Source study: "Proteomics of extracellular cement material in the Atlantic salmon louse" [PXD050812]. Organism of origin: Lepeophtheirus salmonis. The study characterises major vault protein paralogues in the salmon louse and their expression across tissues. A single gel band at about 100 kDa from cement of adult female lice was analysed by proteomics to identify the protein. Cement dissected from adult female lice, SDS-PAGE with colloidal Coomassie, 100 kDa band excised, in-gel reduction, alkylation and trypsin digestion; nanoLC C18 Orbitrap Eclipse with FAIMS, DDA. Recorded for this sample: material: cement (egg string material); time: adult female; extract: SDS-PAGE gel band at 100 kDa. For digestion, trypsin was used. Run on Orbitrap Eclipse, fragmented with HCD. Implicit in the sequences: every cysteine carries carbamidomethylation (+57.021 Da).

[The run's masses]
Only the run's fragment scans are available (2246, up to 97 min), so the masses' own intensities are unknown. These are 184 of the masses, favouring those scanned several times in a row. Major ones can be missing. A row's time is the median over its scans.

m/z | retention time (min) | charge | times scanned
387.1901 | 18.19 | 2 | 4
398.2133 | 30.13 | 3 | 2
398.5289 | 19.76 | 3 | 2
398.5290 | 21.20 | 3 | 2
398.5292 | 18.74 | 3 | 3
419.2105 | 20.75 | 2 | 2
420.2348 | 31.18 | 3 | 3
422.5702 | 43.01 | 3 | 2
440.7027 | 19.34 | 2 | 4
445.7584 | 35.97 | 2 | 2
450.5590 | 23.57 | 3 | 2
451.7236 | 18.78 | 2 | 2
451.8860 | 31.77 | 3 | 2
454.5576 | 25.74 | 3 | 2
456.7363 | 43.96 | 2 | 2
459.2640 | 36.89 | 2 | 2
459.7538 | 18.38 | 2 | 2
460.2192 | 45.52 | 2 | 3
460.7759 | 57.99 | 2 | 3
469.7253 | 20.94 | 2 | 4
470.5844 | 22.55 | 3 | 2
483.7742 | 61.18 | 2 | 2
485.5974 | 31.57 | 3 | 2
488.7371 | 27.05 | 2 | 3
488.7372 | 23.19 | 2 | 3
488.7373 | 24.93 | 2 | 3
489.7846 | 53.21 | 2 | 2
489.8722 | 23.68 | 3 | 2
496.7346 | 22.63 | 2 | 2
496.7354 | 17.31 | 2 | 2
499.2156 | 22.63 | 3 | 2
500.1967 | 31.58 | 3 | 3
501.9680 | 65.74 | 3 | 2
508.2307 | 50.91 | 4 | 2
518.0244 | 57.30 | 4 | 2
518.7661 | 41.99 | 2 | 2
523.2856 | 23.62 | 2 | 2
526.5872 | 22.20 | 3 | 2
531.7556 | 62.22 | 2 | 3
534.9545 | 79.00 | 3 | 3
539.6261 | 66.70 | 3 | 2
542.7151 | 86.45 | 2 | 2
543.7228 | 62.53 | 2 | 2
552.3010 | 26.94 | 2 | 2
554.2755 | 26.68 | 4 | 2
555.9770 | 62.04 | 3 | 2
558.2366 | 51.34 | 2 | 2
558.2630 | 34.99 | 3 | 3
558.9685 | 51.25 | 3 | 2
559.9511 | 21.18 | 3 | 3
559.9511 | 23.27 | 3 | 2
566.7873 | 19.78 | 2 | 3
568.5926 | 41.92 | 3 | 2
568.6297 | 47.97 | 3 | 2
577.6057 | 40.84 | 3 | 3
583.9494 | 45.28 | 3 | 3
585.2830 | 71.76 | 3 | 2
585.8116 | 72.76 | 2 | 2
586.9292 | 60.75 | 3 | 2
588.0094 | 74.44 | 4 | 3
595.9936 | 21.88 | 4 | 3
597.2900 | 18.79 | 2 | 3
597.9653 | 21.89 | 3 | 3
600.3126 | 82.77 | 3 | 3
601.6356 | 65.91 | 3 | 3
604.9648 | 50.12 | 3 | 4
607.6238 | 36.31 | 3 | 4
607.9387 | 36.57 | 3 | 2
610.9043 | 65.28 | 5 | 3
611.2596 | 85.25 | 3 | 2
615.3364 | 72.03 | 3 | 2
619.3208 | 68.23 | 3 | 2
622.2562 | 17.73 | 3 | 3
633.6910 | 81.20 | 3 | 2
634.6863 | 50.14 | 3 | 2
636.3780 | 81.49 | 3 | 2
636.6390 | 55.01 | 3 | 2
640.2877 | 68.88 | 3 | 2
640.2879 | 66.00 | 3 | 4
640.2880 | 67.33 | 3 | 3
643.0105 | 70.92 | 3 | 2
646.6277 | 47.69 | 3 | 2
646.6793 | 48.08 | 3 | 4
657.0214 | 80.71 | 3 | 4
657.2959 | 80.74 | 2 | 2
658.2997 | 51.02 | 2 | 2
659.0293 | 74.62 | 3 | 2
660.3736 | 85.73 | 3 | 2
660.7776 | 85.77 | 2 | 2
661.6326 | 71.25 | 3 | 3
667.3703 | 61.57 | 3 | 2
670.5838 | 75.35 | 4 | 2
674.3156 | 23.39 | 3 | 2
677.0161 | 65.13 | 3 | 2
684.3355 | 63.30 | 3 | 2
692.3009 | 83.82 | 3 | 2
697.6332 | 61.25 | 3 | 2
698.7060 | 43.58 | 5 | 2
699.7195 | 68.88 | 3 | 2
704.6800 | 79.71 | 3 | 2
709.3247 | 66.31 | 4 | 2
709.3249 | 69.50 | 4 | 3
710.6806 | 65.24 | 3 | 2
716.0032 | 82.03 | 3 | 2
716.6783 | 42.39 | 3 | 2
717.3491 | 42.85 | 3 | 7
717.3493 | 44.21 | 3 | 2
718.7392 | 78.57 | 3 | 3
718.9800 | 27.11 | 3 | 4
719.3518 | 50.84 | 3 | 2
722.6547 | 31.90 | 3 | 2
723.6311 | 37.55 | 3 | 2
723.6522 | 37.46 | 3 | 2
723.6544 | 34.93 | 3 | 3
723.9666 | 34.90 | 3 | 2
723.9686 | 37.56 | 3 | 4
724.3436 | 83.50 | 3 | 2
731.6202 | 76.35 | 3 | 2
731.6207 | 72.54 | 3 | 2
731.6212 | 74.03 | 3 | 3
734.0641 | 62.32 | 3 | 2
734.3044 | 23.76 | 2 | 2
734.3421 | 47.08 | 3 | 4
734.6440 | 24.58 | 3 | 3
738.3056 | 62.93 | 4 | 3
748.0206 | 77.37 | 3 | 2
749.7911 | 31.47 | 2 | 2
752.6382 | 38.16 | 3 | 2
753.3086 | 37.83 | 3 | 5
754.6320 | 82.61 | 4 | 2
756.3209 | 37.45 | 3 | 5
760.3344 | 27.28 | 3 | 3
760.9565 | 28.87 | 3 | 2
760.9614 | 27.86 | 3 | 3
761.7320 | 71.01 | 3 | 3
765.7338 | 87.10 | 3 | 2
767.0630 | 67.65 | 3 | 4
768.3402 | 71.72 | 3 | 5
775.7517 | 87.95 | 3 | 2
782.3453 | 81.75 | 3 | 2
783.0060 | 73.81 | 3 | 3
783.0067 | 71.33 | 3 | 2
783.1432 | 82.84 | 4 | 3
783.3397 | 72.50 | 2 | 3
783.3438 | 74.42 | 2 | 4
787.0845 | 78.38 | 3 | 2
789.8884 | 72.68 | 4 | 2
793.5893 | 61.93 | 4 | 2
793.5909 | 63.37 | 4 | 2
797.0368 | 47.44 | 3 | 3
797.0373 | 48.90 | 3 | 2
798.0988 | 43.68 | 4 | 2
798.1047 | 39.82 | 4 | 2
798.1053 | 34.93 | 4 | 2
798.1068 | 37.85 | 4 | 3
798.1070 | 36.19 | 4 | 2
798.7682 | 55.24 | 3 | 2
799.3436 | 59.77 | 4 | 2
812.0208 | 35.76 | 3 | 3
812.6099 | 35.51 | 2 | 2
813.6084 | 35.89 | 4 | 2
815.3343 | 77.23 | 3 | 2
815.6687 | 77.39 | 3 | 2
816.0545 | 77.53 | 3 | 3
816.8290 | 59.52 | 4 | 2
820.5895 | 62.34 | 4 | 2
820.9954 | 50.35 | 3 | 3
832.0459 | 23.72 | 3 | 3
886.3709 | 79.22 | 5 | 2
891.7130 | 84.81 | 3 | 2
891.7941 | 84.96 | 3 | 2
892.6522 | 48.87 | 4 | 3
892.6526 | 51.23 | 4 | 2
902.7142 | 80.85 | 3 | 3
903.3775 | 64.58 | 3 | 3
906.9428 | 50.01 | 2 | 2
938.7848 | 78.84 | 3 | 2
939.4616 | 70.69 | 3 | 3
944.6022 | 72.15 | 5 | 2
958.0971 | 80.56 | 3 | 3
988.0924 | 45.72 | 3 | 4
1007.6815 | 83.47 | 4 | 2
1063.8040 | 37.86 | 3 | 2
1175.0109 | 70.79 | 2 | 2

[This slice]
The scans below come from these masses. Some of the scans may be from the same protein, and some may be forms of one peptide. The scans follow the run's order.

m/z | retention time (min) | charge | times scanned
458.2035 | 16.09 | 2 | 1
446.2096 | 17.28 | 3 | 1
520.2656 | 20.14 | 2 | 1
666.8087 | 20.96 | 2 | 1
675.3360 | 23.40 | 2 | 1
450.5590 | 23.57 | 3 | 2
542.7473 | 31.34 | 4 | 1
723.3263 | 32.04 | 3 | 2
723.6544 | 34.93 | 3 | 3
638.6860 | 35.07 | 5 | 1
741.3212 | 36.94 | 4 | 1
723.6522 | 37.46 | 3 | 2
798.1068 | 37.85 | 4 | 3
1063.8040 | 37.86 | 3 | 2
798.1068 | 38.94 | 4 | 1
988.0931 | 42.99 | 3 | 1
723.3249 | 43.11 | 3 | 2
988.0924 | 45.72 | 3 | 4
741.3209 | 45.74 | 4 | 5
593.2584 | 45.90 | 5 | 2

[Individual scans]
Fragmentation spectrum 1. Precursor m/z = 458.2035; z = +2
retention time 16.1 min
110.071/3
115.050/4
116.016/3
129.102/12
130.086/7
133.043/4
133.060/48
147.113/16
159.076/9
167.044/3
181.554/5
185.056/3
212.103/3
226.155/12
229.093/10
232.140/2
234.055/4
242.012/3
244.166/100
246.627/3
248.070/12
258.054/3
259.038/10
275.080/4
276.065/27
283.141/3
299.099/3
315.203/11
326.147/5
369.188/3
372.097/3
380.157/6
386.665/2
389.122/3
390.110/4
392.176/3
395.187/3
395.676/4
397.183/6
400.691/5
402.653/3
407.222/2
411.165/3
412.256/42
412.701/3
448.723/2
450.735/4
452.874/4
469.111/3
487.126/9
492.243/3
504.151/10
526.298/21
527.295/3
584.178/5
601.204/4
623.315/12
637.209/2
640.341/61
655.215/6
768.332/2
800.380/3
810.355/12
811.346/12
Putative IDs:
  DCNNPAPK | 99%
Protein: Female cement gland secreted 1 (LSAA_1793, A0A649ZUQ4)
Peak labels: [(147.113, "y1 +K"), (244.166, "y2 +P"), (315.203, "y3 +A"), (412.256, "y4 +P"), (526.298, "y5 +N"), (640.341, "y6 +N"), (800.380, "y7 +C"), (400.691, "y7++"), (276.065, "b2 +DC"), (390.110, "b3 +N"), (504.151, "b4 +N"), (601.204, "b5 +P"), (129.102, "y1-H2O"), (130.086, "y1-NH3"), (226.155, "y2-H2O"), (623.315, "y6-NH3"), (392.176, "y7-NH3++"), (258.054, "b2-H2O"), (372.097, "b3-H2O"), (487.126, "b4-NH3"), (584.178, "b5-NH3"), (655.215, "b6-NH3"), (248.070, "a2"), (212.103, "internal NP"), (229.093, "internal NN"), (275.080, "internal CN"), (283.141, "internal NPA"), (326.147, "internal NNP"), (389.122, "internal CNN"), (397.183, "internal NNPA"), (133.043, "C(cam) immonium")]

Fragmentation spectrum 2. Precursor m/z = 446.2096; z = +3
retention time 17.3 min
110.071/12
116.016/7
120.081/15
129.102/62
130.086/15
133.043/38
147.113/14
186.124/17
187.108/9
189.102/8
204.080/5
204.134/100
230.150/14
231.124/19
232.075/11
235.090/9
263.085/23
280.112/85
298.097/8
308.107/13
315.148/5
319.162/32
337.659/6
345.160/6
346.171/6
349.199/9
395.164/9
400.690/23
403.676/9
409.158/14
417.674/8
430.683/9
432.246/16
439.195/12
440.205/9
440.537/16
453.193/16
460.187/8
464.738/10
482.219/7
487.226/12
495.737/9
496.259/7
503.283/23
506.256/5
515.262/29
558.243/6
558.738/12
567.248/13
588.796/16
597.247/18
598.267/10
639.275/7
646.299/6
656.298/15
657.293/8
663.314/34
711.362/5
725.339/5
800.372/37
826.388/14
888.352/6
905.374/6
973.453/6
Putative IDs:
  CFTKHCAIDGK | 99%
Protein: Female cement gland secreted 1 (LSAA_1793, A0A649ZUQ4)
Peak labels: [(147.113, "y1 +K"), (204.134, "y2 +G"), (319.162, "y3 +D"), (432.246, "y4 +I"), (503.283, "y5 +A"), (663.314, "y6 +C"), (800.372, "y7 +H"), (400.690, "y7++"), (464.738, "y8++ +K"), (515.262, "y9++ +T"), (588.796, "y10++ +F"), (308.107, "b2 +CF"), (409.158, "b3 +T"), (337.659, "b5++ +KH"), (417.674, "b6++ +C"), (905.374, "b7 +A"), (453.193, "b7++"), (567.248, "b9++ +ID"), (129.102, "y1-H2O"), (130.086, "y1-NH3"), (186.124, "y2-H2O"), (187.108, "y2-NH3"), (506.256, "y9-H2O++"), (656.298, "b5-H2O"), (888.352, "b7-NH3"), (558.243, "b9-H2O++"), (558.738, "b9-NH3++"), (133.043, "a1"), (280.112, "a2"), (440.205, "p-H2O+++"), (440.537, "p-NH3+++"), (204.080, "internal CA-CO"), (230.150, "internal TK"), (232.075, "internal CA"), (298.097, "internal HC"), (345.160, "internal CAI"), (460.187, "internal CAID"), (482.219, "internal HCAI"), (110.071, "H immonium"), (120.081, "F immonium")]

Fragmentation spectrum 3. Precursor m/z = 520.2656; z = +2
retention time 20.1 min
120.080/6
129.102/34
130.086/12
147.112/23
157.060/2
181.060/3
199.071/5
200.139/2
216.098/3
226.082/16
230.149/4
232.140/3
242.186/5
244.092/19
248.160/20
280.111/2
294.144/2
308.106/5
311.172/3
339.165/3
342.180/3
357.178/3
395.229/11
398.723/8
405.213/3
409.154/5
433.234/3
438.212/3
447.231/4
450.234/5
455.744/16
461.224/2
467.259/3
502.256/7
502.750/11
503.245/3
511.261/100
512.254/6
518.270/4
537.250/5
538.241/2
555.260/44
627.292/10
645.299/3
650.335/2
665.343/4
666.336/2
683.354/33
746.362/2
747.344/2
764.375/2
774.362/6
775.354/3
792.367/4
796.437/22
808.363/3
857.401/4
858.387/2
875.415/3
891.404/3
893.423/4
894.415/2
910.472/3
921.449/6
Putative IDs:
  ENLKCFTK | 99%
Protein: Female cement gland secreted 1 (LSAA_1793, A0A649ZUQ4)
Peak labels: [(147.112, "y1 +K"), (248.160, "y2 +T"), (395.229, "y3 +F"), (555.260, "y4 +C"), (683.354, "y5 +K"), (342.180, "y5++"), (796.437, "y6 +L"), (398.723, "y6++"), (910.472, "y7 +N"), (455.744, "y7++"), (244.092, "b2 +EN"), (357.178, "b3 +L"), (645.299, "b5 +KC"), (792.367, "b6 +F"), (893.423, "b7 +T"), (129.102, "y1-H2O"), (130.086, "y1-NH3"), (230.149, "y2-H2O"), (537.250, "y4-H2O"), (665.343, "y5-H2O"), (447.231, "y7-NH3++"), (226.082, "b2-H2O"), (339.165, "b3-H2O"), (467.259, "b4-H2O"), (627.292, "b5-H2O"), (774.362, "b6-H2O"), (875.415, "b7-H2O"), (438.212, "b7-H2O++"), (216.098, "a2"), (764.375, "a6"), (511.261, "p-H2O++"), (242.186, "internal LK"), (280.111, "internal CF-CO"), (308.106, "internal CF"), (409.154, "internal CFT"), (120.080, "F immonium")]

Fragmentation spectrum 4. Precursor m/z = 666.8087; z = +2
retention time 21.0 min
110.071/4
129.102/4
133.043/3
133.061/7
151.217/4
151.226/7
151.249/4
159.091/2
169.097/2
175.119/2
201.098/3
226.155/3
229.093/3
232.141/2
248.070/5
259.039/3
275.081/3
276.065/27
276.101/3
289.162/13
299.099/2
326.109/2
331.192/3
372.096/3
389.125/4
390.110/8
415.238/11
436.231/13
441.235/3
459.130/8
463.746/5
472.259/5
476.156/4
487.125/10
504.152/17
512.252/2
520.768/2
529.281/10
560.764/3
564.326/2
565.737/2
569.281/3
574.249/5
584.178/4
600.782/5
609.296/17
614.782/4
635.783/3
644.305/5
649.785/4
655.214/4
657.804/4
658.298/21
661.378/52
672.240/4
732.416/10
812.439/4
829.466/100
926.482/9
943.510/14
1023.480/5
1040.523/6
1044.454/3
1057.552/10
Relative to scan 1, the neutral mass is about 417.21 Da heavier. The peaks in common include that scan's b2, b3 and b4. Moved by the same mass: scan 1's y1 to 564.326 (y5 here), y2 to 661.378 (y6 here), y3 to 732.416 (y7 here), y4 to 829.466 (y8 here), y5 to 943.510 (y9 here).
Putative IDs:
  DCNNPAPKFGGR | 99%
Protein: Female cement gland secreted 1 (LSAA_1793, A0A649ZUQ4)
Peak labels: [(175.119, "y1 +R"), (232.141, "y2 +G"), (289.162, "y3 +G"), (436.231, "y4 +F"), (564.326, "y5 +K"), (661.378, "y6 +P"), (331.192, "y6++"), (732.416, "y7 +A"), (829.466, "y8 +P"), (415.238, "y8++"), (943.510, "y9 +N"), (472.259, "y9++"), (1057.552, "y10 +N"), (529.281, "y10++"), (609.296, "y11++ +C"), (276.065, "b2 +DC"), (390.110, "b3 +N"), (504.152, "b4 +N"), (672.240, "b6 +PA"), (1044.454, "b9 +PKF"), (812.439, "y8-NH3"), (926.482, "y9-NH3"), (463.746, "y9-NH3++"), (1040.523, "y10-NH3"), (520.768, "y10-NH3++"), (600.782, "y11-NH3++"), (372.096, "b3-H2O"), (487.125, "b4-NH3"), (584.178, "b5-NH3"), (655.214, "b6-NH3"), (248.070, "a2"), (476.156, "a4"), (657.804, "p-H2O++"), (658.298, "p-NH3++"), (169.097, "internal PA"), (201.098, "internal NN-CO"), (226.155, "internal PK"), (229.093, "internal NN"), (275.081, "internal CN"), (389.125, "internal CNN"), (133.043, "C(cam) immonium")]

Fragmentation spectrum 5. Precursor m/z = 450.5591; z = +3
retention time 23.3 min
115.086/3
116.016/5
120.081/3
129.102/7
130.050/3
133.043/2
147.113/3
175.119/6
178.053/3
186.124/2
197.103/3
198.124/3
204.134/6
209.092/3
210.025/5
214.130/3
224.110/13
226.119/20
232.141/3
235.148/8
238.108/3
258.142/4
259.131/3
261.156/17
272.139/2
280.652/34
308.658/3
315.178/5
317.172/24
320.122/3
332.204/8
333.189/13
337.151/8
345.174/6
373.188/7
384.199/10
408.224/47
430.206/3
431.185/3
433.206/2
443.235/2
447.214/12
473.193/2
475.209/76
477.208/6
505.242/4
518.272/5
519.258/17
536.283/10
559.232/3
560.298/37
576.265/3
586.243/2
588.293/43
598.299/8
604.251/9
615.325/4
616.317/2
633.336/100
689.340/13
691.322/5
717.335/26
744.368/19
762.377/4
Putative IDs:
  GRTCIEPQFGGK | 99%
Protein: Female cement gland secreted 1 (LSAA_1793, A0A649ZUQ4)
Peak labels: [(147.113, "y1 +K"), (204.134, "y2 +G"), (261.156, "y3 +G"), (408.224, "y4 +F"), (536.283, "y5 +Q"), (633.336, "y6 +P"), (317.172, "y6++"), (762.377, "y7 +E"), (214.130, "b2 +GR"), (315.178, "b3 +T"), (475.209, "b4 +C"), (238.108, "b4++"), (588.293, "b5 +I"), (717.335, "b6 +E"), (129.102, "y1-H2O"), (186.124, "y2-H2O"), (519.258, "y5-NH3"), (308.658, "y6-NH3++"), (744.368, "y7-H2O"), (197.103, "b2-NH3"), (447.214, "a4"), (560.298, "a5"), (689.340, "a6"), (198.124, "internal PQ-CO"), (226.119, "internal PQ"), (373.188, "internal PQF"), (430.206, "internal PQFG"), (120.081, "F immonium"), (133.043, "C(cam) immonium")]

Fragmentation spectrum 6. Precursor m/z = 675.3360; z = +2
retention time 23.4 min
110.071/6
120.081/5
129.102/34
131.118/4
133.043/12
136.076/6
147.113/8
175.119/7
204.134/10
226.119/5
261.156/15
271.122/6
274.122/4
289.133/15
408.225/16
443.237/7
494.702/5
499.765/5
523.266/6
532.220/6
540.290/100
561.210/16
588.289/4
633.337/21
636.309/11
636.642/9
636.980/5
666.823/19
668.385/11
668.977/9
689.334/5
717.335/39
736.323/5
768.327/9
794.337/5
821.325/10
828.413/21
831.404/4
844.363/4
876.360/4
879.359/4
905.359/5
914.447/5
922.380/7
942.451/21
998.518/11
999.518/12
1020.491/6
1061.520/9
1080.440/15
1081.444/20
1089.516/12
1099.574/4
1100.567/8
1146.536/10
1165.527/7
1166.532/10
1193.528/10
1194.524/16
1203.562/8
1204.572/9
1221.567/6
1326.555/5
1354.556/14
Same neutral mass as scan 5, at another charge and at about the same time. The peaks in common include that scan's b5, b6, y1, y2, y3, y4 and y6.
Putative IDs:
  GRTCIEPQFGGK | 99%
Protein: Female cement gland secreted 1 (LSAA_1793, A0A649ZUQ4)
Peak labels: [(147.113, "y1 +K"), (204.134, "y2 +G"), (261.156, "y3 +G"), (408.225, "y4 +F"), (633.337, "y6 +PQ"), (588.289, "b5"), (717.335, "b6 +E"), (942.451, "b8 +PQ"), (1089.516, "b9 +F"), (1146.536, "b10 +G"), (1203.562, "b11 +G"), (129.102, "y1-H2O"), (914.447, "a8"), (1061.520, "a9"), (666.823, "p-NH3++"), (120.081, "F immonium"), (133.043, "C(cam) immonium"), (1204.572, "b11 13C")]
Looks chimeric with: DRCEPYTTGLCKPGPNR/3 at m/z 674.32, with y1 175.119, y4 443.237, y5 540.290, b4 561.210, y6 668.385, b6 821.325, y7 828.413, y9 998.518, b9 1080.440, y10 1099.574, b10 1193.528

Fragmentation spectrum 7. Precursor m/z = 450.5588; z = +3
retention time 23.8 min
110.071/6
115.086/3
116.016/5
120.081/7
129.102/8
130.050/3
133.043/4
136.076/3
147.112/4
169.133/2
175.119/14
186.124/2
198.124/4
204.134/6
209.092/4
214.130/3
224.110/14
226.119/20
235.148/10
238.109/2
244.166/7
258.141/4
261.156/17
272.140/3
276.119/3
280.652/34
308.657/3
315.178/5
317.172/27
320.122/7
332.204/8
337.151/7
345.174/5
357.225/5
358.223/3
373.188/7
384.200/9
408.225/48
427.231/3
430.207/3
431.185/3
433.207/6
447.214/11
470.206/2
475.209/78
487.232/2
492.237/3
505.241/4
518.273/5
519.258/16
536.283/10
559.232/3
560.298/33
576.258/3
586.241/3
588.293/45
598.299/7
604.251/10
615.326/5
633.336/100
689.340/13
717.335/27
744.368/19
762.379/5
The same precursor as scan 5. Shared peaks include scan 5's y1, y2, y3, y4, y5, y6, y6++ and y7.
Putative IDs:
  GRTCIEPQFGGK | 99%
Protein: Female cement gland secreted 1 (LSAA_1793, A0A649ZUQ4)
Peak labels: [(147.112, "y1 +K"), (204.134, "y2 +G"), (261.156, "y3 +G"), (408.225, "y4 +F"), (536.283, "y5 +Q"), (633.336, "y6 +P"), (317.172, "y6++"), (762.379, "y7 +E"), (214.130, "b2 +GR"), (315.178, "b3 +T"), (475.209, "b4 +C"), (238.109, "b4++"), (588.293, "b5 +I"), (717.335, "b6 +E"), (129.102, "y1-H2O"), (186.124, "y2-H2O"), (519.258, "y5-NH3"), (308.657, "y6-NH3++"), (744.368, "y7-H2O"), (447.214, "a4"), (560.298, "a5"), (689.340, "a6"), (198.124, "internal PQ-CO"), (226.119, "internal PQ"), (373.188, "internal PQF"), (430.207, "internal PQFG"), (487.232, "internal PQFGG"), (120.081, "F immonium"), (133.043, "C(cam) immonium")]

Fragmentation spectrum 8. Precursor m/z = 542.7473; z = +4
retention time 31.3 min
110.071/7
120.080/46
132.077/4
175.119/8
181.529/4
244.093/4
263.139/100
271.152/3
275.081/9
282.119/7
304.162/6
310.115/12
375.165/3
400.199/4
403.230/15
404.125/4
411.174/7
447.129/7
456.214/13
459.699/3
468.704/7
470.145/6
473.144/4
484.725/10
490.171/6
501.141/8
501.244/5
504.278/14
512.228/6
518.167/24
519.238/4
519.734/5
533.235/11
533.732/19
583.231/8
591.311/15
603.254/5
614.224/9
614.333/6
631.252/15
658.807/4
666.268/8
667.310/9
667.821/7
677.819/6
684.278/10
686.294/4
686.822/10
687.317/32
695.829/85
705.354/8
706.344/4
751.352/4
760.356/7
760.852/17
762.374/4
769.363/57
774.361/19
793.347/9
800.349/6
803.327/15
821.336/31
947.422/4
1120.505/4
Putative IDs:
  NCDGALFGGRPCTGNSTVER | 99%
Protein: Female cement gland secreted 1 (LSAA_1793, A0A649ZUQ4)
Peak labels: [(175.119, "y1 +R"), (304.162, "y2 +E"), (403.230, "y3 +V"), (504.278, "y4 +T"), (591.311, "y5 +S"), (705.354, "y6 +N"), (762.374, "y7 +G"), (512.228, "y9++ +CT"), (1120.505, "y10 +P"), (695.829, "y13++ +GGR"), (769.363, "y14++ +F"), (275.081, "b2 +NC"), (447.129, "b4 +DG"), (518.167, "b5 +A"), (631.252, "b6 +L"), (658.807, "y12-NH3++"), (686.822, "y13-H2O++"), (687.317, "y13-NH3++"), (760.356, "y14-H2O++"), (760.852, "y14-NH3++"), (501.141, "b5-NH3"), (614.224, "b6-NH3"), (490.171, "a5"), (603.254, "a6"), (244.093, "internal DGA"), (271.152, "internal GGR"), (404.125, "internal CDGA"), (120.080, "F immonium")]

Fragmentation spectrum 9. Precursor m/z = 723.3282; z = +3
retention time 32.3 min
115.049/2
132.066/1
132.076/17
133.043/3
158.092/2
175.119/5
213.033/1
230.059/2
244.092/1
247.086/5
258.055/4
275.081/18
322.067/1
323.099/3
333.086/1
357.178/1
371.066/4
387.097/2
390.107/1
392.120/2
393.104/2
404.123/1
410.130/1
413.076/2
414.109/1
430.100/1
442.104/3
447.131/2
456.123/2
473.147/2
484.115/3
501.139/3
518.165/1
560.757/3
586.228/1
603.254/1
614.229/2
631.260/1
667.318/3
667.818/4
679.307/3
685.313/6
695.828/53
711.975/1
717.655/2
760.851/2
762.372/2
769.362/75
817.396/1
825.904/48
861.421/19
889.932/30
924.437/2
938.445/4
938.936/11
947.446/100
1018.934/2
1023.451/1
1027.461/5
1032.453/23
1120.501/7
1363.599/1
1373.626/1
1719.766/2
Same neutral mass as scan 8, in a different charge state. The peaks in common include that scan's b2, b4, b5, y1, y7, y10, y13++ and y14++.
Putative IDs:
  NCDGALFGGRPCTGNSTVER | 99%
Protein: Female cement gland secreted 1 (LSAA_1793, A0A649ZUQ4)
Peak labels: [(175.119, "y1 +R"), (762.372, "y7"), (1023.451, "y9 +CT"), (1120.501, "y10 +P"), (560.757, "y10++"), (667.318, "y12++ +GR"), (695.828, "y13++ +G"), (769.362, "y14++ +F"), (825.904, "y15++ +L"), (861.421, "y16++ +A"), (889.932, "y17++ +G"), (947.446, "y18++ +D"), (1027.461, "y19++ +C"), (685.313, "y19+++"), (275.081, "b2 +NC"), (390.107, "b3 +D"), (447.131, "b4 +G"), (518.165, "b5 +A"), (158.092, "y1-NH3"), (1373.626, "y13-NH3"), (760.851, "y14-NH3++"), (817.396, "y15-NH3++"), (938.445, "y18-H2O++"), (938.936, "y18-NH3++"), (258.055, "b2-NH3"), (430.100, "b4-NH3"), (501.139, "b5-NH3"), (614.229, "b6-NH3"), (247.086, "a2"), (717.655, "p-NH3+++"), (115.049, "internal GG"), (244.092, "internal DGA"), (333.086, "internal CDG"), (357.178, "internal DGAL"), (404.123, "internal CDGA"), (133.043, "C(cam) immonium"), (667.818, "y12++ 13C")]

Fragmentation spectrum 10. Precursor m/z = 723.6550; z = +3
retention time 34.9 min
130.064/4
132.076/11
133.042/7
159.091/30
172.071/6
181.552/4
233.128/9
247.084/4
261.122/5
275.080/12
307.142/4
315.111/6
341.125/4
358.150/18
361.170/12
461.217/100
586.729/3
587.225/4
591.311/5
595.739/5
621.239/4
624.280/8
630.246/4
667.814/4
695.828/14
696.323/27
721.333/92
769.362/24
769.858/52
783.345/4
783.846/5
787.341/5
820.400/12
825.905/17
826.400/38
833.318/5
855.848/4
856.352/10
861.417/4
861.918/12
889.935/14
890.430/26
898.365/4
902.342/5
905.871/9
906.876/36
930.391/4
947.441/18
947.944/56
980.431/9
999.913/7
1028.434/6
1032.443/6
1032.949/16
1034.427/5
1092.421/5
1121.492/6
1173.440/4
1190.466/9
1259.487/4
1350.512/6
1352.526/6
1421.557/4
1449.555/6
Against scan 9, this peptide measures about 0.98 Da heavier. Shared peaks include scan 9's b2. Shifted by that mass, divided by the ion's charge: scan 9's y10 to 1121.492, y12++ to 667.814, y13++ to 696.323, y14++ to 769.858, y15++ to 826.400.
Putative IDs:
  NCDGALFGGRPCTGN(deam)STVER | 85%
Protein: Female cement gland secreted 1 (LSAA_1793, A0A649ZUQ4)
Peak labels: [(591.311, "y5"), (1121.492, "y10"), (667.814, "y12++ +GR"), (696.323, "y13++ +G"), (769.858, "y14++ +F"), (826.400, "y15++ +L"), (861.918, "y16++ +A"), (890.430, "y17++ +G"), (947.944, "y18++ +D"), (275.080, "b2 +NC"), (247.084, "a2"), (133.042, "C(cam) immonium")]

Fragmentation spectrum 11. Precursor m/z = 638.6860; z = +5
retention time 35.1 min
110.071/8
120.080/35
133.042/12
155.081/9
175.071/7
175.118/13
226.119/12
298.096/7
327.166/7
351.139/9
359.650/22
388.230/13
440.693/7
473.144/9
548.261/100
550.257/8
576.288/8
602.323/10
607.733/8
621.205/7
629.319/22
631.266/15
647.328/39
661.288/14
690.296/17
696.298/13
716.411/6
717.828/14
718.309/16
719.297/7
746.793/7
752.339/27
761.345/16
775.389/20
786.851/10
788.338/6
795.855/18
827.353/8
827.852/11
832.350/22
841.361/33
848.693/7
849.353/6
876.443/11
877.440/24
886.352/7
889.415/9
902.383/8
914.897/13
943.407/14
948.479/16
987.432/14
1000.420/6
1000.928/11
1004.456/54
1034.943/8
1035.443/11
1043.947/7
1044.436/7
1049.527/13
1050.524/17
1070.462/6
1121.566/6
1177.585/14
Putative IDs:
  ARECNSPSPAHGGLSCFGNSVDNQVCNVR | 99%
Protein: Female cement gland secreted 1 (LSAA_1793, A0A649ZUQ4)
Peak labels: [(175.118, "y1 +R"), (388.230, "y3 +NV"), (548.261, "y4 +C"), (647.328, "y5 +V"), (775.389, "y6 +Q"), (1004.456, "y8 +DN"), (631.266, "b5"), (359.650, "b6++ +S"), (902.383, "b8 +PS"), (1070.462, "b10 +PA"), (661.288, "b13++ +HGG"), (717.828, "b14++ +L"), (761.345, "b15++ +S"), (841.361, "b16++ +C"), (914.897, "b17++ +F"), (943.407, "b18++ +G"), (1000.420, "b19++ +N"), (1043.947, "b20++ +S"), (696.298, "b20+++"), (987.432, "y8-NH3"), (351.139, "b6-NH3++"), (752.339, "b15-H2O++"), (832.350, "b16-H2O++"), (1034.943, "b20-H2O++"), (110.071, "H immonium"), (120.080, "F immonium"), (133.042, "C(cam) immonium"), (1000.928, "b19++ 13C"), (1035.443, "b20-H2O++ 13C")]

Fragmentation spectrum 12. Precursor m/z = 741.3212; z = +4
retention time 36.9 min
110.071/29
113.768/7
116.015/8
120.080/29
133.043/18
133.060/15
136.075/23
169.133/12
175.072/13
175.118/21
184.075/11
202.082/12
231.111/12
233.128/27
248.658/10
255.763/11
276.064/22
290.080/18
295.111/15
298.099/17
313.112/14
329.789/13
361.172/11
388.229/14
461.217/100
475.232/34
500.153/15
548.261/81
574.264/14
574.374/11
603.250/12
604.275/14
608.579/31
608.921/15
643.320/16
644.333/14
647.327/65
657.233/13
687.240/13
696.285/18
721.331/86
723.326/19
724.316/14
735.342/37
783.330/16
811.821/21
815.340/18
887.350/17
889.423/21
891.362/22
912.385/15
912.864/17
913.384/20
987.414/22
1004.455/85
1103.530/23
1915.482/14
Compared with scan 11, the neutral mass is about 227.14 Da lighter. Recurring here: that scan's y1, y3, y4, y5 and y8.
Putative IDs:
  ECNSPSPAHGGLSCFGNSVDNQVCNVR | 90%
Protein: Female cement gland secreted 1 (LSAA_1793, A0A649ZUQ4)
Peak labels: [(175.118, "y1 +R"), (388.229, "y3 +NV"), (548.261, "y4 +C"), (647.327, "y5 +V"), (889.423, "y7 +NQ"), (1004.455, "y8 +D"), (1103.530, "y9 +V"), (290.080, "b2 +EC"), (657.233, "b6-H2O"), (110.071, "H immonium"), (120.080, "F immonium"), (133.043, "C(cam) immonium")]

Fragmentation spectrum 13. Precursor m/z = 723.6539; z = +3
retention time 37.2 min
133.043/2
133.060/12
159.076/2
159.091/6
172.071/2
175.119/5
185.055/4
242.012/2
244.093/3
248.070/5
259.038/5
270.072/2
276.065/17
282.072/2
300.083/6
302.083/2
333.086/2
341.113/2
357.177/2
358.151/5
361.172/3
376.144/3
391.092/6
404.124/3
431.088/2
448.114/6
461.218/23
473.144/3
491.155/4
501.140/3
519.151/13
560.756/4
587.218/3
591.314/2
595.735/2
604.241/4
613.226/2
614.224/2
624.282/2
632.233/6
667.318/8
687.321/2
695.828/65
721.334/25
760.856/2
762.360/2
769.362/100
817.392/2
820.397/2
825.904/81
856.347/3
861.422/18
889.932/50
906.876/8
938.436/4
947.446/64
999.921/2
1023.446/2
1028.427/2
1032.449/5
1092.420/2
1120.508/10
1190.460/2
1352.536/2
Compared with scan 9, the neutral mass is about 0.98 Da heavier. Recurring here: that scan's y10++, y12++, y13++, y14++, y15++, y16++, y17++ and y18++. Moved by the same mass: scan 9's b2 to 276.065, b3 to 391.092, b4 to 448.114, b5 to 519.151.
Putative IDs:
  N(deam)CDGALFGGRPCTGNSTVER | 99%
Protein: Female cement gland secreted 1 (LSAA_1793, A0A649ZUQ4)
Peak labels: [(175.119, "y1 +R"), (591.314, "y5"), (1023.446, "y9"), (1120.508, "y10 +P"), (560.756, "y10++"), (667.318, "y12++ +GR"), (695.828, "y13++ +G"), (769.362, "y14++ +F"), (825.904, "y15++ +L"), (861.422, "y16++ +A"), (889.932, "y17++ +G"), (947.446, "y18++ +D"), (276.065, "b2 +N(deam)C"), (391.092, "b3 +D"), (448.114, "b4 +G"), (519.151, "b5 +A"), (632.233, "b6 +L"), (687.321, "y13-NH3++"), (760.856, "y14-NH3++"), (817.392, "y15-NH3++"), (938.436, "y18-H2O++"), (259.038, "b2-NH3"), (431.088, "b4-NH3"), (501.140, "b5-H2O"), (614.224, "b6-H2O"), (248.070, "a2"), (491.155, "a5"), (604.241, "a6"), (159.076, "internal TG"), (172.071, "internal GN"), (244.093, "internal DGA"), (333.086, "internal CDG"), (357.177, "internal DGAL"), (404.124, "internal CDGA"), (133.043, "C(cam) immonium")]

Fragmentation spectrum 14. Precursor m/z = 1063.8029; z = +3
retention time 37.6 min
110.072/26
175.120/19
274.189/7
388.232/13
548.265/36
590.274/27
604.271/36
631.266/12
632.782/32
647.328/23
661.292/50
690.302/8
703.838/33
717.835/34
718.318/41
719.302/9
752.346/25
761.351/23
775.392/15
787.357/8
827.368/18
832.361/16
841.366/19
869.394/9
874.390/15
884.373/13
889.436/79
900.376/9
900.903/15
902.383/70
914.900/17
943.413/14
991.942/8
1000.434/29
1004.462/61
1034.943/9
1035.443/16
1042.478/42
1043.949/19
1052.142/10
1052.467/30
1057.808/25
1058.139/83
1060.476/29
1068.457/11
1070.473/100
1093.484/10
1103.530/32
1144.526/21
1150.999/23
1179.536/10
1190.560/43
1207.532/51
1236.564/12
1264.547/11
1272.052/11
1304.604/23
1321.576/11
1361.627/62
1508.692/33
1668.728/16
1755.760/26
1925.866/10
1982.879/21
Same neutral mass as scan 11, in a different charge state, but 3 min later. Shared peaks include that scan's b19++, b20++, y1, y3, y4, y5, y6 and y8.
Putative IDs:
  ARECNSPSPAHGGLSCFGNSVDNQVCNVR | 99%
Protein: Female cement gland secreted 1 (LSAA_1793, A0A649ZUQ4)
Peak labels: [(175.120, "y1 +R"), (274.189, "y2 +V"), (388.232, "y3 +N"), (548.265, "y4 +C"), (647.328, "y5 +V"), (775.392, "y6 +Q"), (889.436, "y7 +N"), (1004.462, "y8 +D"), (1103.530, "y9 +V"), (1190.560, "y10 +S"), (1304.604, "y11 +N"), (1361.627, "y12 +G"), (1508.692, "y13 +F"), (1668.728, "y14 +C"), (1755.760, "y15 +S"), (1925.866, "y17 +GL"), (1982.879, "y18 +G"), (991.942, "y18++"), (1060.476, "y19++ +H"), (1144.526, "y21++ +PA"), (1236.564, "y23++ +PS"), (631.266, "b5"), (902.383, "b8 +SPS"), (1070.473, "b10 +PA"), (1207.532, "b11 +H"), (604.271, "b11++"), (1264.547, "b12 +G"), (632.782, "b12++"), (1321.576, "b13 +G"), (661.292, "b13++"), (717.835, "b14++ +L"), (761.351, "b15++ +S"), (841.366, "b16++ +C"), (914.900, "b17++ +F"), (943.413, "b18++ +G"), (1000.434, "b19++ +N"), (1043.949, "b20++ +S"), (1093.484, "b21++ +V"), (1150.999, "b22++ +D"), (1272.052, "b24++ +NQ"), (1179.536, "y22-NH3++"), (884.373, "b8-H2O"), (1052.467, "b10-H2O"), (752.346, "b15-H2O++"), (832.361, "b16-H2O++"), (1034.943, "b20-H2O++"), (1035.443, "b20-NH3++"), (874.390, "a8"), (1042.478, "a10"), (1057.808, "p-H2O+++"), (1058.139, "p-NH3+++"), (110.072, "H immonium")]

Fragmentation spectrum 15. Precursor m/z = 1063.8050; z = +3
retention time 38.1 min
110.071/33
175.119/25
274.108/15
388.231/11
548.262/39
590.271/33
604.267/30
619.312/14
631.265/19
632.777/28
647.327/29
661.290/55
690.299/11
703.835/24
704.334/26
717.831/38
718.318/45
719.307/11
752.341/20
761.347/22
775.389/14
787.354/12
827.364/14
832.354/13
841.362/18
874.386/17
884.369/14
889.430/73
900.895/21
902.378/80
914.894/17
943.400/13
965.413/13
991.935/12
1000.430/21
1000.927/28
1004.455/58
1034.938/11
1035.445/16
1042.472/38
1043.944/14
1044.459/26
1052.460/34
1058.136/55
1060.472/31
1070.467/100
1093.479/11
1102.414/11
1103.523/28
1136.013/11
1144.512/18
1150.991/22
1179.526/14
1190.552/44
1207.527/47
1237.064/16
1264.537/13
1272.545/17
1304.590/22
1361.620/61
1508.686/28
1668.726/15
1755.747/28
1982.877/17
Same neutral mass as scan 11, at another charge, but 3 min later. Shared peaks include that scan's b19++, b20++, y1, y3, y4, y5, y6 and y8.
Putative IDs:
  ARECNSPSPAHGGLSCFGNSVDNQVCNVR | 99%
Protein: Female cement gland secreted 1 (LSAA_1793, A0A649ZUQ4)
Peak labels: [(175.119, "y1 +R"), (388.231, "y3 +NV"), (548.262, "y4 +C"), (647.327, "y5 +V"), (775.389, "y6 +Q"), (889.430, "y7 +N"), (1004.455, "y8 +D"), (1103.523, "y9 +V"), (1190.552, "y10 +S"), (1304.590, "y11 +N"), (1361.620, "y12 +G"), (1508.686, "y13 +F"), (1668.726, "y14 +C"), (1755.747, "y15 +S"), (1982.877, "y18 +GGL"), (991.935, "y18++"), (1060.472, "y19++ +H"), (1144.512, "y21++ +PA"), (631.265, "b5"), (902.378, "b8 +SPS"), (1070.467, "b10 +PA"), (1207.527, "b11 +H"), (604.267, "b11++"), (1264.537, "b12 +G"), (632.777, "b12++"), (661.290, "b13++ +G"), (717.831, "b14++ +L"), (761.347, "b15++ +S"), (841.362, "b16++ +C"), (914.894, "b17++ +F"), (943.400, "b18++ +G"), (1000.430, "b19++ +N"), (1043.944, "b20++ +S"), (1093.479, "b21++ +V"), (1150.991, "b22++ +D"), (1136.013, "y21-NH3++"), (1179.526, "y22-NH3++"), (884.369, "b8-H2O"), (1052.460, "b10-H2O"), (752.341, "b15-H2O++"), (832.354, "b16-H2O++"), (1034.938, "b20-H2O++"), (874.386, "a8"), (1042.472, "a10"), (1058.136, "p-NH3+++"), (110.071, "H immonium"), (1000.927, "b19++ 13C"), (1035.445, "b20-H2O++ 13C")]

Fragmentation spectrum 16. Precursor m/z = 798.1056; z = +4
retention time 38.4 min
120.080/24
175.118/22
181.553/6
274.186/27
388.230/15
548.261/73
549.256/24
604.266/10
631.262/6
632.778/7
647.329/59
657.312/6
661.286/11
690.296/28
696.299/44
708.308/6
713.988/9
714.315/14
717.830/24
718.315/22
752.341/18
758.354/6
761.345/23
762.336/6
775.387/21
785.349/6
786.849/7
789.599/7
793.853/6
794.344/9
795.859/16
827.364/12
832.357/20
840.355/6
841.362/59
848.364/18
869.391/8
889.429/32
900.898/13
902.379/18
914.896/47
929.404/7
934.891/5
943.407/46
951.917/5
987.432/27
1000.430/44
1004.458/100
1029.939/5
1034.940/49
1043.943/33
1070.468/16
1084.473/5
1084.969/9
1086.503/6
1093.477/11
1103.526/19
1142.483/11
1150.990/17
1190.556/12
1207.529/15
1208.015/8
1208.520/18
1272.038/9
Same neutral mass as scan 15, in a different charge state and at about the same time. The peaks in common include that scan's y3, y4, y5, y6, y7, y8, y9 and y10.
Putative IDs:
  ARECNSPSPAHGGLSCFGNSVDNQVCNVR | 99%
Protein: Female cement gland secreted 1 (LSAA_1793, A0A649ZUQ4)
Peak labels: [(175.118, "y1 +R"), (274.186, "y2 +V"), (388.230, "y3 +N"), (548.261, "y4 +C"), (647.329, "y5 +V"), (775.387, "y6 +Q"), (889.429, "y7 +N"), (1004.458, "y8 +D"), (1103.526, "y9 +V"), (1190.556, "y10 +S"), (631.262, "b5"), (902.379, "b8 +SPS"), (1070.468, "b10 +PA"), (1207.529, "b11 +H"), (604.266, "b11++"), (632.778, "b12++ +G"), (661.286, "b13++ +G"), (717.830, "b14++ +L"), (761.345, "b15++ +S"), (841.362, "b16++ +C"), (914.896, "b17++ +F"), (943.407, "b18++ +G"), (1000.430, "b19++ +N"), (1043.943, "b20++ +S"), (696.299, "b20+++"), (1093.477, "b21++ +V"), (1150.990, "b22++ +D"), (1208.015, "b23++ +N"), (1272.038, "b24++ +Q"), (848.364, "b24+++"), (758.354, "y6-NH3"), (987.432, "y8-NH3"), (1086.503, "y9-NH3"), (752.341, "b15-H2O++"), (832.357, "b16-H2O++"), (934.891, "b18-NH3++"), (1034.940, "b20-H2O++"), (1084.473, "b21-H2O++"), (1084.969, "b21-NH3++"), (1142.483, "b22-NH3++"), (793.853, "p-NH3++++"), (120.080, "F immonium"), (1208.520, "b23++ 13C")]

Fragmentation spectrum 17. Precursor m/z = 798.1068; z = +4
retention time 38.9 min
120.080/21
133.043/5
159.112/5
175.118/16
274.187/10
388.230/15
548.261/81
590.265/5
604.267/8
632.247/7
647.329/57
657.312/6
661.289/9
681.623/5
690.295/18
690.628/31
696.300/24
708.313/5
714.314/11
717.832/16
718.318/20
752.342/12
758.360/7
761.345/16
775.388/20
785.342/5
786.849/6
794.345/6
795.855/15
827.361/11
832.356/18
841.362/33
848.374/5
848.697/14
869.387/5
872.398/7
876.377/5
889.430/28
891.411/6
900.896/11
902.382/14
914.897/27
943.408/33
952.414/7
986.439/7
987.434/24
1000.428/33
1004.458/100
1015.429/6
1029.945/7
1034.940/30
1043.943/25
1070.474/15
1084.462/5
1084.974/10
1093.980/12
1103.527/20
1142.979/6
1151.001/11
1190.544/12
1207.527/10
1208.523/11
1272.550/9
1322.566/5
The same neutral mass as scan 11, in a different charge state, but 4 min later. The peaks in common include scan 11's b20++, b20+++, y1, y3, y4, y5, y6 and y8.
Putative IDs:
  ARECNSPSPAHGGLSCFGNSVDNQVCNVR | 99%
Protein: Female cement gland secreted 1 (LSAA_1793, A0A649ZUQ4)
Peak labels: [(175.118, "y1 +R"), (274.187, "y2 +V"), (388.230, "y3 +N"), (548.261, "y4 +C"), (647.329, "y5 +V"), (775.388, "y6 +Q"), (889.430, "y7 +N"), (1004.458, "y8 +D"), (1103.527, "y9 +V"), (902.382, "b8"), (1070.474, "b10 +PA"), (1207.527, "b11 +H"), (604.267, "b11++"), (661.289, "b13++ +GG"), (717.832, "b14++ +L"), (761.345, "b15++ +S"), (841.362, "b16++ +C"), (914.897, "b17++ +F"), (943.408, "b18++ +G"), (1000.428, "b19++ +N"), (1043.943, "b20++ +S"), (696.300, "b20+++"), (1151.001, "b22++ +VD"), (758.360, "y6-NH3"), (872.398, "y7-NH3"), (986.439, "y8-H2O"), (987.434, "y8-NH3"), (752.342, "b15-H2O++"), (832.356, "b16-H2O++"), (1034.940, "b20-H2O++"), (1084.974, "b21-NH3++"), (120.080, "F immonium"), (133.043, "C(cam) immonium"), (1208.523, "b11 13C")]

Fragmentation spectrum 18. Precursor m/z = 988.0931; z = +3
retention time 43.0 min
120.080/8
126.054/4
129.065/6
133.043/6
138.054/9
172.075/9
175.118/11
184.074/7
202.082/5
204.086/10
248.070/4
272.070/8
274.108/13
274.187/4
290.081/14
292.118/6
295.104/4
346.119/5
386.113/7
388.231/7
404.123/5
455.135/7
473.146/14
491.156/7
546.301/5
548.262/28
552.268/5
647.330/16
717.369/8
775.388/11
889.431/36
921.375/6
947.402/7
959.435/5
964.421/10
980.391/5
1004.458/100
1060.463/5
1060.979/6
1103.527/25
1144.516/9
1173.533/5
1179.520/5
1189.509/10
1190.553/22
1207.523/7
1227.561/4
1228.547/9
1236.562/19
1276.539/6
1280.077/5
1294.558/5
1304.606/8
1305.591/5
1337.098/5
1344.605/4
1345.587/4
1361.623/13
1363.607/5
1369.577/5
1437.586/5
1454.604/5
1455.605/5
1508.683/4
The same neutral mass as scan 12, in a different charge state, but 6 min later. Shared peaks include scan 12's b2, y1, y3, y4, y5, y7, y8 and y9.
Putative IDs:
  ECNSPSPAHGGLSCFGNSVDNQVCNVR | 99%
Protein: Female cement gland secreted 1 (LSAA_1793, A0A649ZUQ4)
Peak labels: [(175.118, "y1 +R"), (274.187, "y2 +V"), (388.231, "y3 +N"), (548.262, "y4 +C"), (647.330, "y5 +V"), (775.388, "y6 +Q"), (889.431, "y7 +N"), (1004.458, "y8 +D"), (1103.527, "y9 +V"), (552.268, "y9++"), (1190.553, "y10 +S"), (1304.606, "y11 +N"), (1361.623, "y12 +G"), (1508.683, "y13 +F"), (1144.516, "y21++"), (1236.562, "y23++ +PS"), (1280.077, "y24++ +S"), (1337.098, "y25++ +N"), (290.081, "b2 +EC"), (404.123, "b3 +N"), (491.156, "b4 +S"), (980.391, "b9"), (1207.523, "b12 +GGL"), (1294.558, "b13 +S"), (1173.533, "y10-NH3"), (1344.605, "y12-NH3"), (1179.520, "y22-NH3++"), (1227.561, "y23-H2O++"), (272.070, "b2-H2O"), (386.113, "b3-H2O"), (473.146, "b4-H2O"), (1189.509, "b12-H2O"), (1276.539, "b13-H2O"), (921.375, "b18-H2O++"), (202.082, "internal NS"), (248.070, "internal SC"), (120.080, "F immonium"), (133.043, "C(cam) immonium")]

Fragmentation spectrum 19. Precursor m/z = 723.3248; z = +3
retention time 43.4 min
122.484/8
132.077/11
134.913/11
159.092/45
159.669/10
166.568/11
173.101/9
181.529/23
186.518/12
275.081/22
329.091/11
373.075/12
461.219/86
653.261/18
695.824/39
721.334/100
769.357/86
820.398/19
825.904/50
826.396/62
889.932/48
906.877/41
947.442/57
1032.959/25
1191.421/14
Same neutral mass as scan 8, in a different charge state, but 12 min later. Recurring here: that scan's b2, y13++ and y14++.
Putative IDs:
  NCDGALFGGRPCTGNSTVER | 90%
Protein: Female cement gland secreted 1 (LSAA_1793, A0A649ZUQ4)
Peak labels: [(695.824, "y13++"), (769.357, "y14++ +F"), (825.904, "y15++ +L"), (889.932, "y17++ +GA"), (947.442, "y18++ +D"), (275.081, "b2 +NC"), (373.075, "b3-NH3")]

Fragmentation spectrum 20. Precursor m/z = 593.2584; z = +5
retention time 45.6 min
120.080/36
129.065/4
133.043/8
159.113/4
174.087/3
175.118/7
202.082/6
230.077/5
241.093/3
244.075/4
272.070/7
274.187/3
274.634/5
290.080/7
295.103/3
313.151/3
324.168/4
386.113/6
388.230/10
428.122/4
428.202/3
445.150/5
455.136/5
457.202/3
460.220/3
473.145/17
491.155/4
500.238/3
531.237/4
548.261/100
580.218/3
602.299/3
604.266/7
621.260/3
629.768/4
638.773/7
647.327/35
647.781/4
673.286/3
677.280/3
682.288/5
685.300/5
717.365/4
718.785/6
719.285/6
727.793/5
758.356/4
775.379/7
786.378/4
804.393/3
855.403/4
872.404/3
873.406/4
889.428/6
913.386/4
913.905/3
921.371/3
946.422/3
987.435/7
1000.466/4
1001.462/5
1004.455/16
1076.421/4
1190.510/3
Same neutral mass as scan 12, at another charge, but 9 min later. The peaks in common include that scan's b2, y1, y3, y4, y5, y7 and y8.
Putative IDs:
  ECNSPSPAHGGLSCFGNSVDNQVCNVR | 99%
Protein: Female cement gland secreted 1 (LSAA_1793, A0A649ZUQ4)
Peak labels: [(175.118, "y1 +R"), (274.187, "y2 +V"), (388.230, "y3 +N"), (548.261, "y4 +C"), (274.634, "y4++"), (647.327, "y5 +V"), (324.168, "y5++"), (889.428, "y7 +NQ"), (1004.455, "y8 +D"), (290.080, "b2 +EC"), (491.155, "b4 +NS"), (604.266, "b12++"), (647.781, "b13++ +S"), (727.793, "b14++ +C"), (531.237, "y4-NH3"), (758.356, "y6-NH3"), (872.404, "y7-NH3"), (987.435, "y8-NH3"), (272.070, "b2-H2O"), (386.113, "b3-H2O"), (473.145, "b4-H2O"), (1076.421, "b11-H2O"), (638.773, "b13-H2O++"), (718.785, "b14-H2O++"), (719.285, "b14-NH3++"), (921.371, "b18-H2O++"), (174.087, "internal NS-CO"), (202.082, "internal NS"), (230.077, "internal DN"), (457.202, "internal VDNQ"), (120.080, "F immonium"), (133.043, "C(cam) immonium")]

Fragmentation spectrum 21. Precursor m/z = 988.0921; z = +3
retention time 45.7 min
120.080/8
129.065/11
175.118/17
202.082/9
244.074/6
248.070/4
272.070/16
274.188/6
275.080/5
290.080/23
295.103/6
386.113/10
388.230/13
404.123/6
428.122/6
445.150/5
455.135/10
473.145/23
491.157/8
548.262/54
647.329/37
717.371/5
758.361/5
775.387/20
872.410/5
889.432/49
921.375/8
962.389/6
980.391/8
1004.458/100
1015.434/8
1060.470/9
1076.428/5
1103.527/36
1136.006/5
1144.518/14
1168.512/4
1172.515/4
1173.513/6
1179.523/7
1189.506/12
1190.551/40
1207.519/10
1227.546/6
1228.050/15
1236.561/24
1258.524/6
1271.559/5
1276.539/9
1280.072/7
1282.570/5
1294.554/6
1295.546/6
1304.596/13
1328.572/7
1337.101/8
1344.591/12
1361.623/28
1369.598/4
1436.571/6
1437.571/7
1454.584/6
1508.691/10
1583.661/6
Same neutral mass as scan 20, at another charge and at about the same time. Shared peaks include that scan's b4, y1, y2, y3, y4, y5, y7 and y8.
Putative IDs:
  ECNSPSPAHGGLSCFGNSVDNQVCNVR | 99%
Protein: Female cement gland secreted 1 (LSAA_1793, A0A649ZUQ4)
Peak labels: [(175.118, "y1 +R"), (274.188, "y2 +V"), (388.230, "y3 +N"), (548.262, "y4 +C"), (647.329, "y5 +V"), (775.387, "y6 +Q"), (889.432, "y7 +N"), (1004.458, "y8 +D"), (1103.527, "y9 +V"), (1190.551, "y10 +S"), (1304.596, "y11 +N"), (1361.623, "y12 +G"), (1508.691, "y13 +F"), (1060.470, "y19++"), (1144.518, "y21++ +PA"), (1236.561, "y23++ +PS"), (1280.072, "y24++ +S"), (1337.101, "y25++ +N"), (290.080, "b2 +EC"), (404.123, "b3 +N"), (491.157, "b4 +S"), (980.391, "b9"), (1207.519, "b12 +GGL"), (1294.554, "b13 +S"), (1454.584, "b14 +C"), (758.361, "y6-NH3"), (872.410, "y7-NH3"), (1344.591, "y12-NH3"), (1136.006, "y21-NH3++"), (1179.523, "y22-NH3++"), (1227.546, "y23-H2O++"), (1228.050, "y23-NH3++"), (1271.559, "y24-NH3++"), (272.070, "b2-H2O"), (386.113, "b3-H2O"), (473.145, "b4-H2O"), (1076.428, "b11-H2O"), (1189.506, "b12-H2O"), (1276.539, "b13-H2O"), (1436.571, "b14-H2O"), (921.375, "b18-H2O++"), (202.082, "internal NS"), (248.070, "internal SC"), (275.080, "internal CN"), (120.080, "F immonium"), (1295.546, "b13 13C"), (1437.571, "b14-H2O 13C")]

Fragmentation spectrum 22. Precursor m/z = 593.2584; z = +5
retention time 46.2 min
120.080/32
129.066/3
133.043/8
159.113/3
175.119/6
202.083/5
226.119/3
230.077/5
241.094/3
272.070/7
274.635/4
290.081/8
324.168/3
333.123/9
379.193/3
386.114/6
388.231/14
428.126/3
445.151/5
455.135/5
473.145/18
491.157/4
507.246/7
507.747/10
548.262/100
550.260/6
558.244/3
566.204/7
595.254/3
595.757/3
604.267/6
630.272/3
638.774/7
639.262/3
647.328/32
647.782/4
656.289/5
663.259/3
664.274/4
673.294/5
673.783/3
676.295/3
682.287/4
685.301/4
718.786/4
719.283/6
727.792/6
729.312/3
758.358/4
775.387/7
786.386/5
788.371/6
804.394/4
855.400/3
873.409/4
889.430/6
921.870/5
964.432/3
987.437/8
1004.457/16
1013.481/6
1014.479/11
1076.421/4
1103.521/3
The same precursor as scan 20. Shared peaks include scan 20's y1, y3, y4, y4++, y5, y5++, y7 and y8.
Putative IDs:
  ECNSPSPAHGGLSCFGNSVDNQVCNVR | 99%
Protein: Female cement gland secreted 1 (LSAA_1793, A0A649ZUQ4)
Peak labels: [(175.119, "y1 +R"), (388.231, "y3 +NV"), (548.262, "y4 +C"), (274.635, "y4++"), (647.328, "y5 +V"), (324.168, "y5++"), (775.387, "y6 +Q"), (889.430, "y7 +N"), (1004.457, "y8 +D"), (1103.521, "y9 +V"), (290.081, "b2 +EC"), (491.157, "b4 +NS"), (604.267, "b12++"), (647.782, "b13++ +S"), (727.792, "b14++ +C"), (758.358, "y6-NH3"), (987.437, "y8-NH3"), (272.070, "b2-H2O"), (386.114, "b3-H2O"), (473.145, "b4-H2O"), (1076.421, "b11-H2O"), (595.254, "b12-H2O++"), (638.774, "b13-H2O++"), (639.262, "b13-NH3++"), (718.786, "b14-H2O++"), (719.283, "b14-NH3++"), (921.870, "b18-NH3++"), (202.083, "internal NS"), (230.077, "internal DN"), (120.080, "F immonium"), (133.043, "C(cam) immonium"), (595.757, "b12-H2O++ 13C")]

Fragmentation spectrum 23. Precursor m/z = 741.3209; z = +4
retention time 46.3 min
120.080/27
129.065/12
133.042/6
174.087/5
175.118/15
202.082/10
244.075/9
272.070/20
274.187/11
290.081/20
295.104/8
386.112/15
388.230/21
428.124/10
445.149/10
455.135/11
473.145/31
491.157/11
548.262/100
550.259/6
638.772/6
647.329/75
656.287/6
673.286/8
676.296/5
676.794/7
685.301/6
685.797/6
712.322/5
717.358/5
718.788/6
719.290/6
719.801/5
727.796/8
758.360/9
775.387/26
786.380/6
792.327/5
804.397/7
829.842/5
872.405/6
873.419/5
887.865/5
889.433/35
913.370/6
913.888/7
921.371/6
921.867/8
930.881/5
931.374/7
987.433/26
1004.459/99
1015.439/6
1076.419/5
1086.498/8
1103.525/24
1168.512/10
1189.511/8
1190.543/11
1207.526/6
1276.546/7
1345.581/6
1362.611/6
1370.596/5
The same neutral mass as scan 21, in a different charge state. Shared peaks include that scan's y2, y3, y4, y5, y6, y7, y8 and y9.
Putative IDs:
  ECNSPSPAHGGLSCFGNSVDNQVCNVR | 99%
Protein: Female cement gland secreted 1 (LSAA_1793, A0A649ZUQ4)
Peak labels: [(175.118, "y1 +R"), (274.187, "y2 +V"), (388.230, "y3 +N"), (548.262, "y4 +C"), (647.329, "y5 +V"), (775.387, "y6 +Q"), (889.433, "y7 +N"), (1004.459, "y8 +D"), (1103.525, "y9 +V"), (290.081, "b2 +EC"), (491.157, "b4 +NS"), (1207.526, "b12"), (727.796, "b14++ +SC"), (829.842, "b16++ +FG"), (758.360, "y6-NH3"), (872.405, "y7-NH3"), (987.433, "y8-NH3"), (1086.498, "y9-NH3"), (272.070, "b2-H2O"), (386.112, "b3-H2O"), (473.145, "b4-H2O"), (1076.419, "b11-H2O"), (1189.511, "b12-H2O"), (1276.546, "b13-H2O"), (638.772, "b13-H2O++"), (718.788, "b14-H2O++"), (792.327, "b15-H2O++"), (921.371, "b18-H2O++"), (921.867, "b18-NH3++"), (174.087, "internal NS-CO"), (202.082, "internal NS"), (120.080, "F immonium"), (133.042, "C(cam) immonium"), (719.290, "b14-H2O++ 13C")]

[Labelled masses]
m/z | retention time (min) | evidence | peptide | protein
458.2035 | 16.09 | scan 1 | DCNNPAPK | Female cement gland secreted 1 (A0A649ZUQ4)
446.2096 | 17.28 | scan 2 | CFTKHCAIDGK | Female cement gland secreted 1 (A0A649ZUQ4)
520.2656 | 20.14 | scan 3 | ENLKCFTK | Female cement gland secreted 1 (A0A649ZUQ4)
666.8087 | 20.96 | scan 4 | DCNNPAPKFGGR | Female cement gland secreted 1 (A0A649ZUQ4)
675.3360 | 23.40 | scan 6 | GRTCIEPQFGGK | Female cement gland secreted 1 (A0A649ZUQ4)
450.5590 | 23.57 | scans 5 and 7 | GRTCIEPQFGGK | Female cement gland secreted 1 (A0A649ZUQ4)
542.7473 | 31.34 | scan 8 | NCDGALFGGRPCTGNSTVER | Female cement gland secreted 1 (A0A649ZUQ4)
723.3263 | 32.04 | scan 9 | NCDGALFGGRPCTGNSTVER | Female cement gland secreted 1 (A0A649ZUQ4)
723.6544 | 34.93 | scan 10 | NCDGALFGGRPCTGN(deam)STVER | Female cement gland secreted 1 (A0A649ZUQ4)
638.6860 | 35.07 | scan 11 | ARECNSPSPAHGGLSCFGNSVDNQVCNVR | Female cement gland secreted 1 (A0A649ZUQ4)
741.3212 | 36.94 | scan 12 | ECNSPSPAHGGLSCFGNSVDNQVCNVR | Female cement gland secreted 1 (A0A649ZUQ4)
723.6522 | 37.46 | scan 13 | N(deam)CDGALFGGRPCTGNSTVER | Female cement gland secreted 1 (A0A649ZUQ4)
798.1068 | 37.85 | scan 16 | ARECNSPSPAHGGLSCFGNSVDNQVCNVR | Female cement gland secreted 1 (A0A649ZUQ4)
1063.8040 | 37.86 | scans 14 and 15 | ARECNSPSPAHGGLSCFGNSVDNQVCNVR | Female cement gland secreted 1 (A0A649ZUQ4)
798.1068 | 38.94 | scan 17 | ARECNSPSPAHGGLSCFGNSVDNQVCNVR | Female cement gland secreted 1 (A0A649ZUQ4)
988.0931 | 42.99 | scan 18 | ECNSPSPAHGGLSCFGNSVDNQVCNVR | Female cement gland secreted 1 (A0A649ZUQ4)
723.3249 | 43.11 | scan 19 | NCDGALFGGRPCTGNSTVER | Female cement gland secreted 1 (A0A649ZUQ4)
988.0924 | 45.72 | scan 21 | ECNSPSPAHGGLSCFGNSVDNQVCNVR | Female cement gland secreted 1 (A0A649ZUQ4)
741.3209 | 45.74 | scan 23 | ECNSPSPAHGGLSCFGNSVDNQVCNVR | Female cement gland secreted 1 (A0A649ZUQ4)
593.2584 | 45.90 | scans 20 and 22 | ECNSPSPAHGGLSCFGNSVDNQVCNVR | Female cement gland secreted 1 (A0A649ZUQ4)

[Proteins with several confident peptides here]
- Scans 1, 2, 3, 4, 5, 6, 7, 8, 9, 10, 11, 12, 13, 14, 15, 16, 17, 18, 19, 20, 21, 22 and 23: 8 peptides of Female cement gland secreted 1 (LSAA_1793, A0A649ZUQ4). These scans cover residues 361-375, 397-425, 456-475, 515-526 and 571-582 of its 896 residues.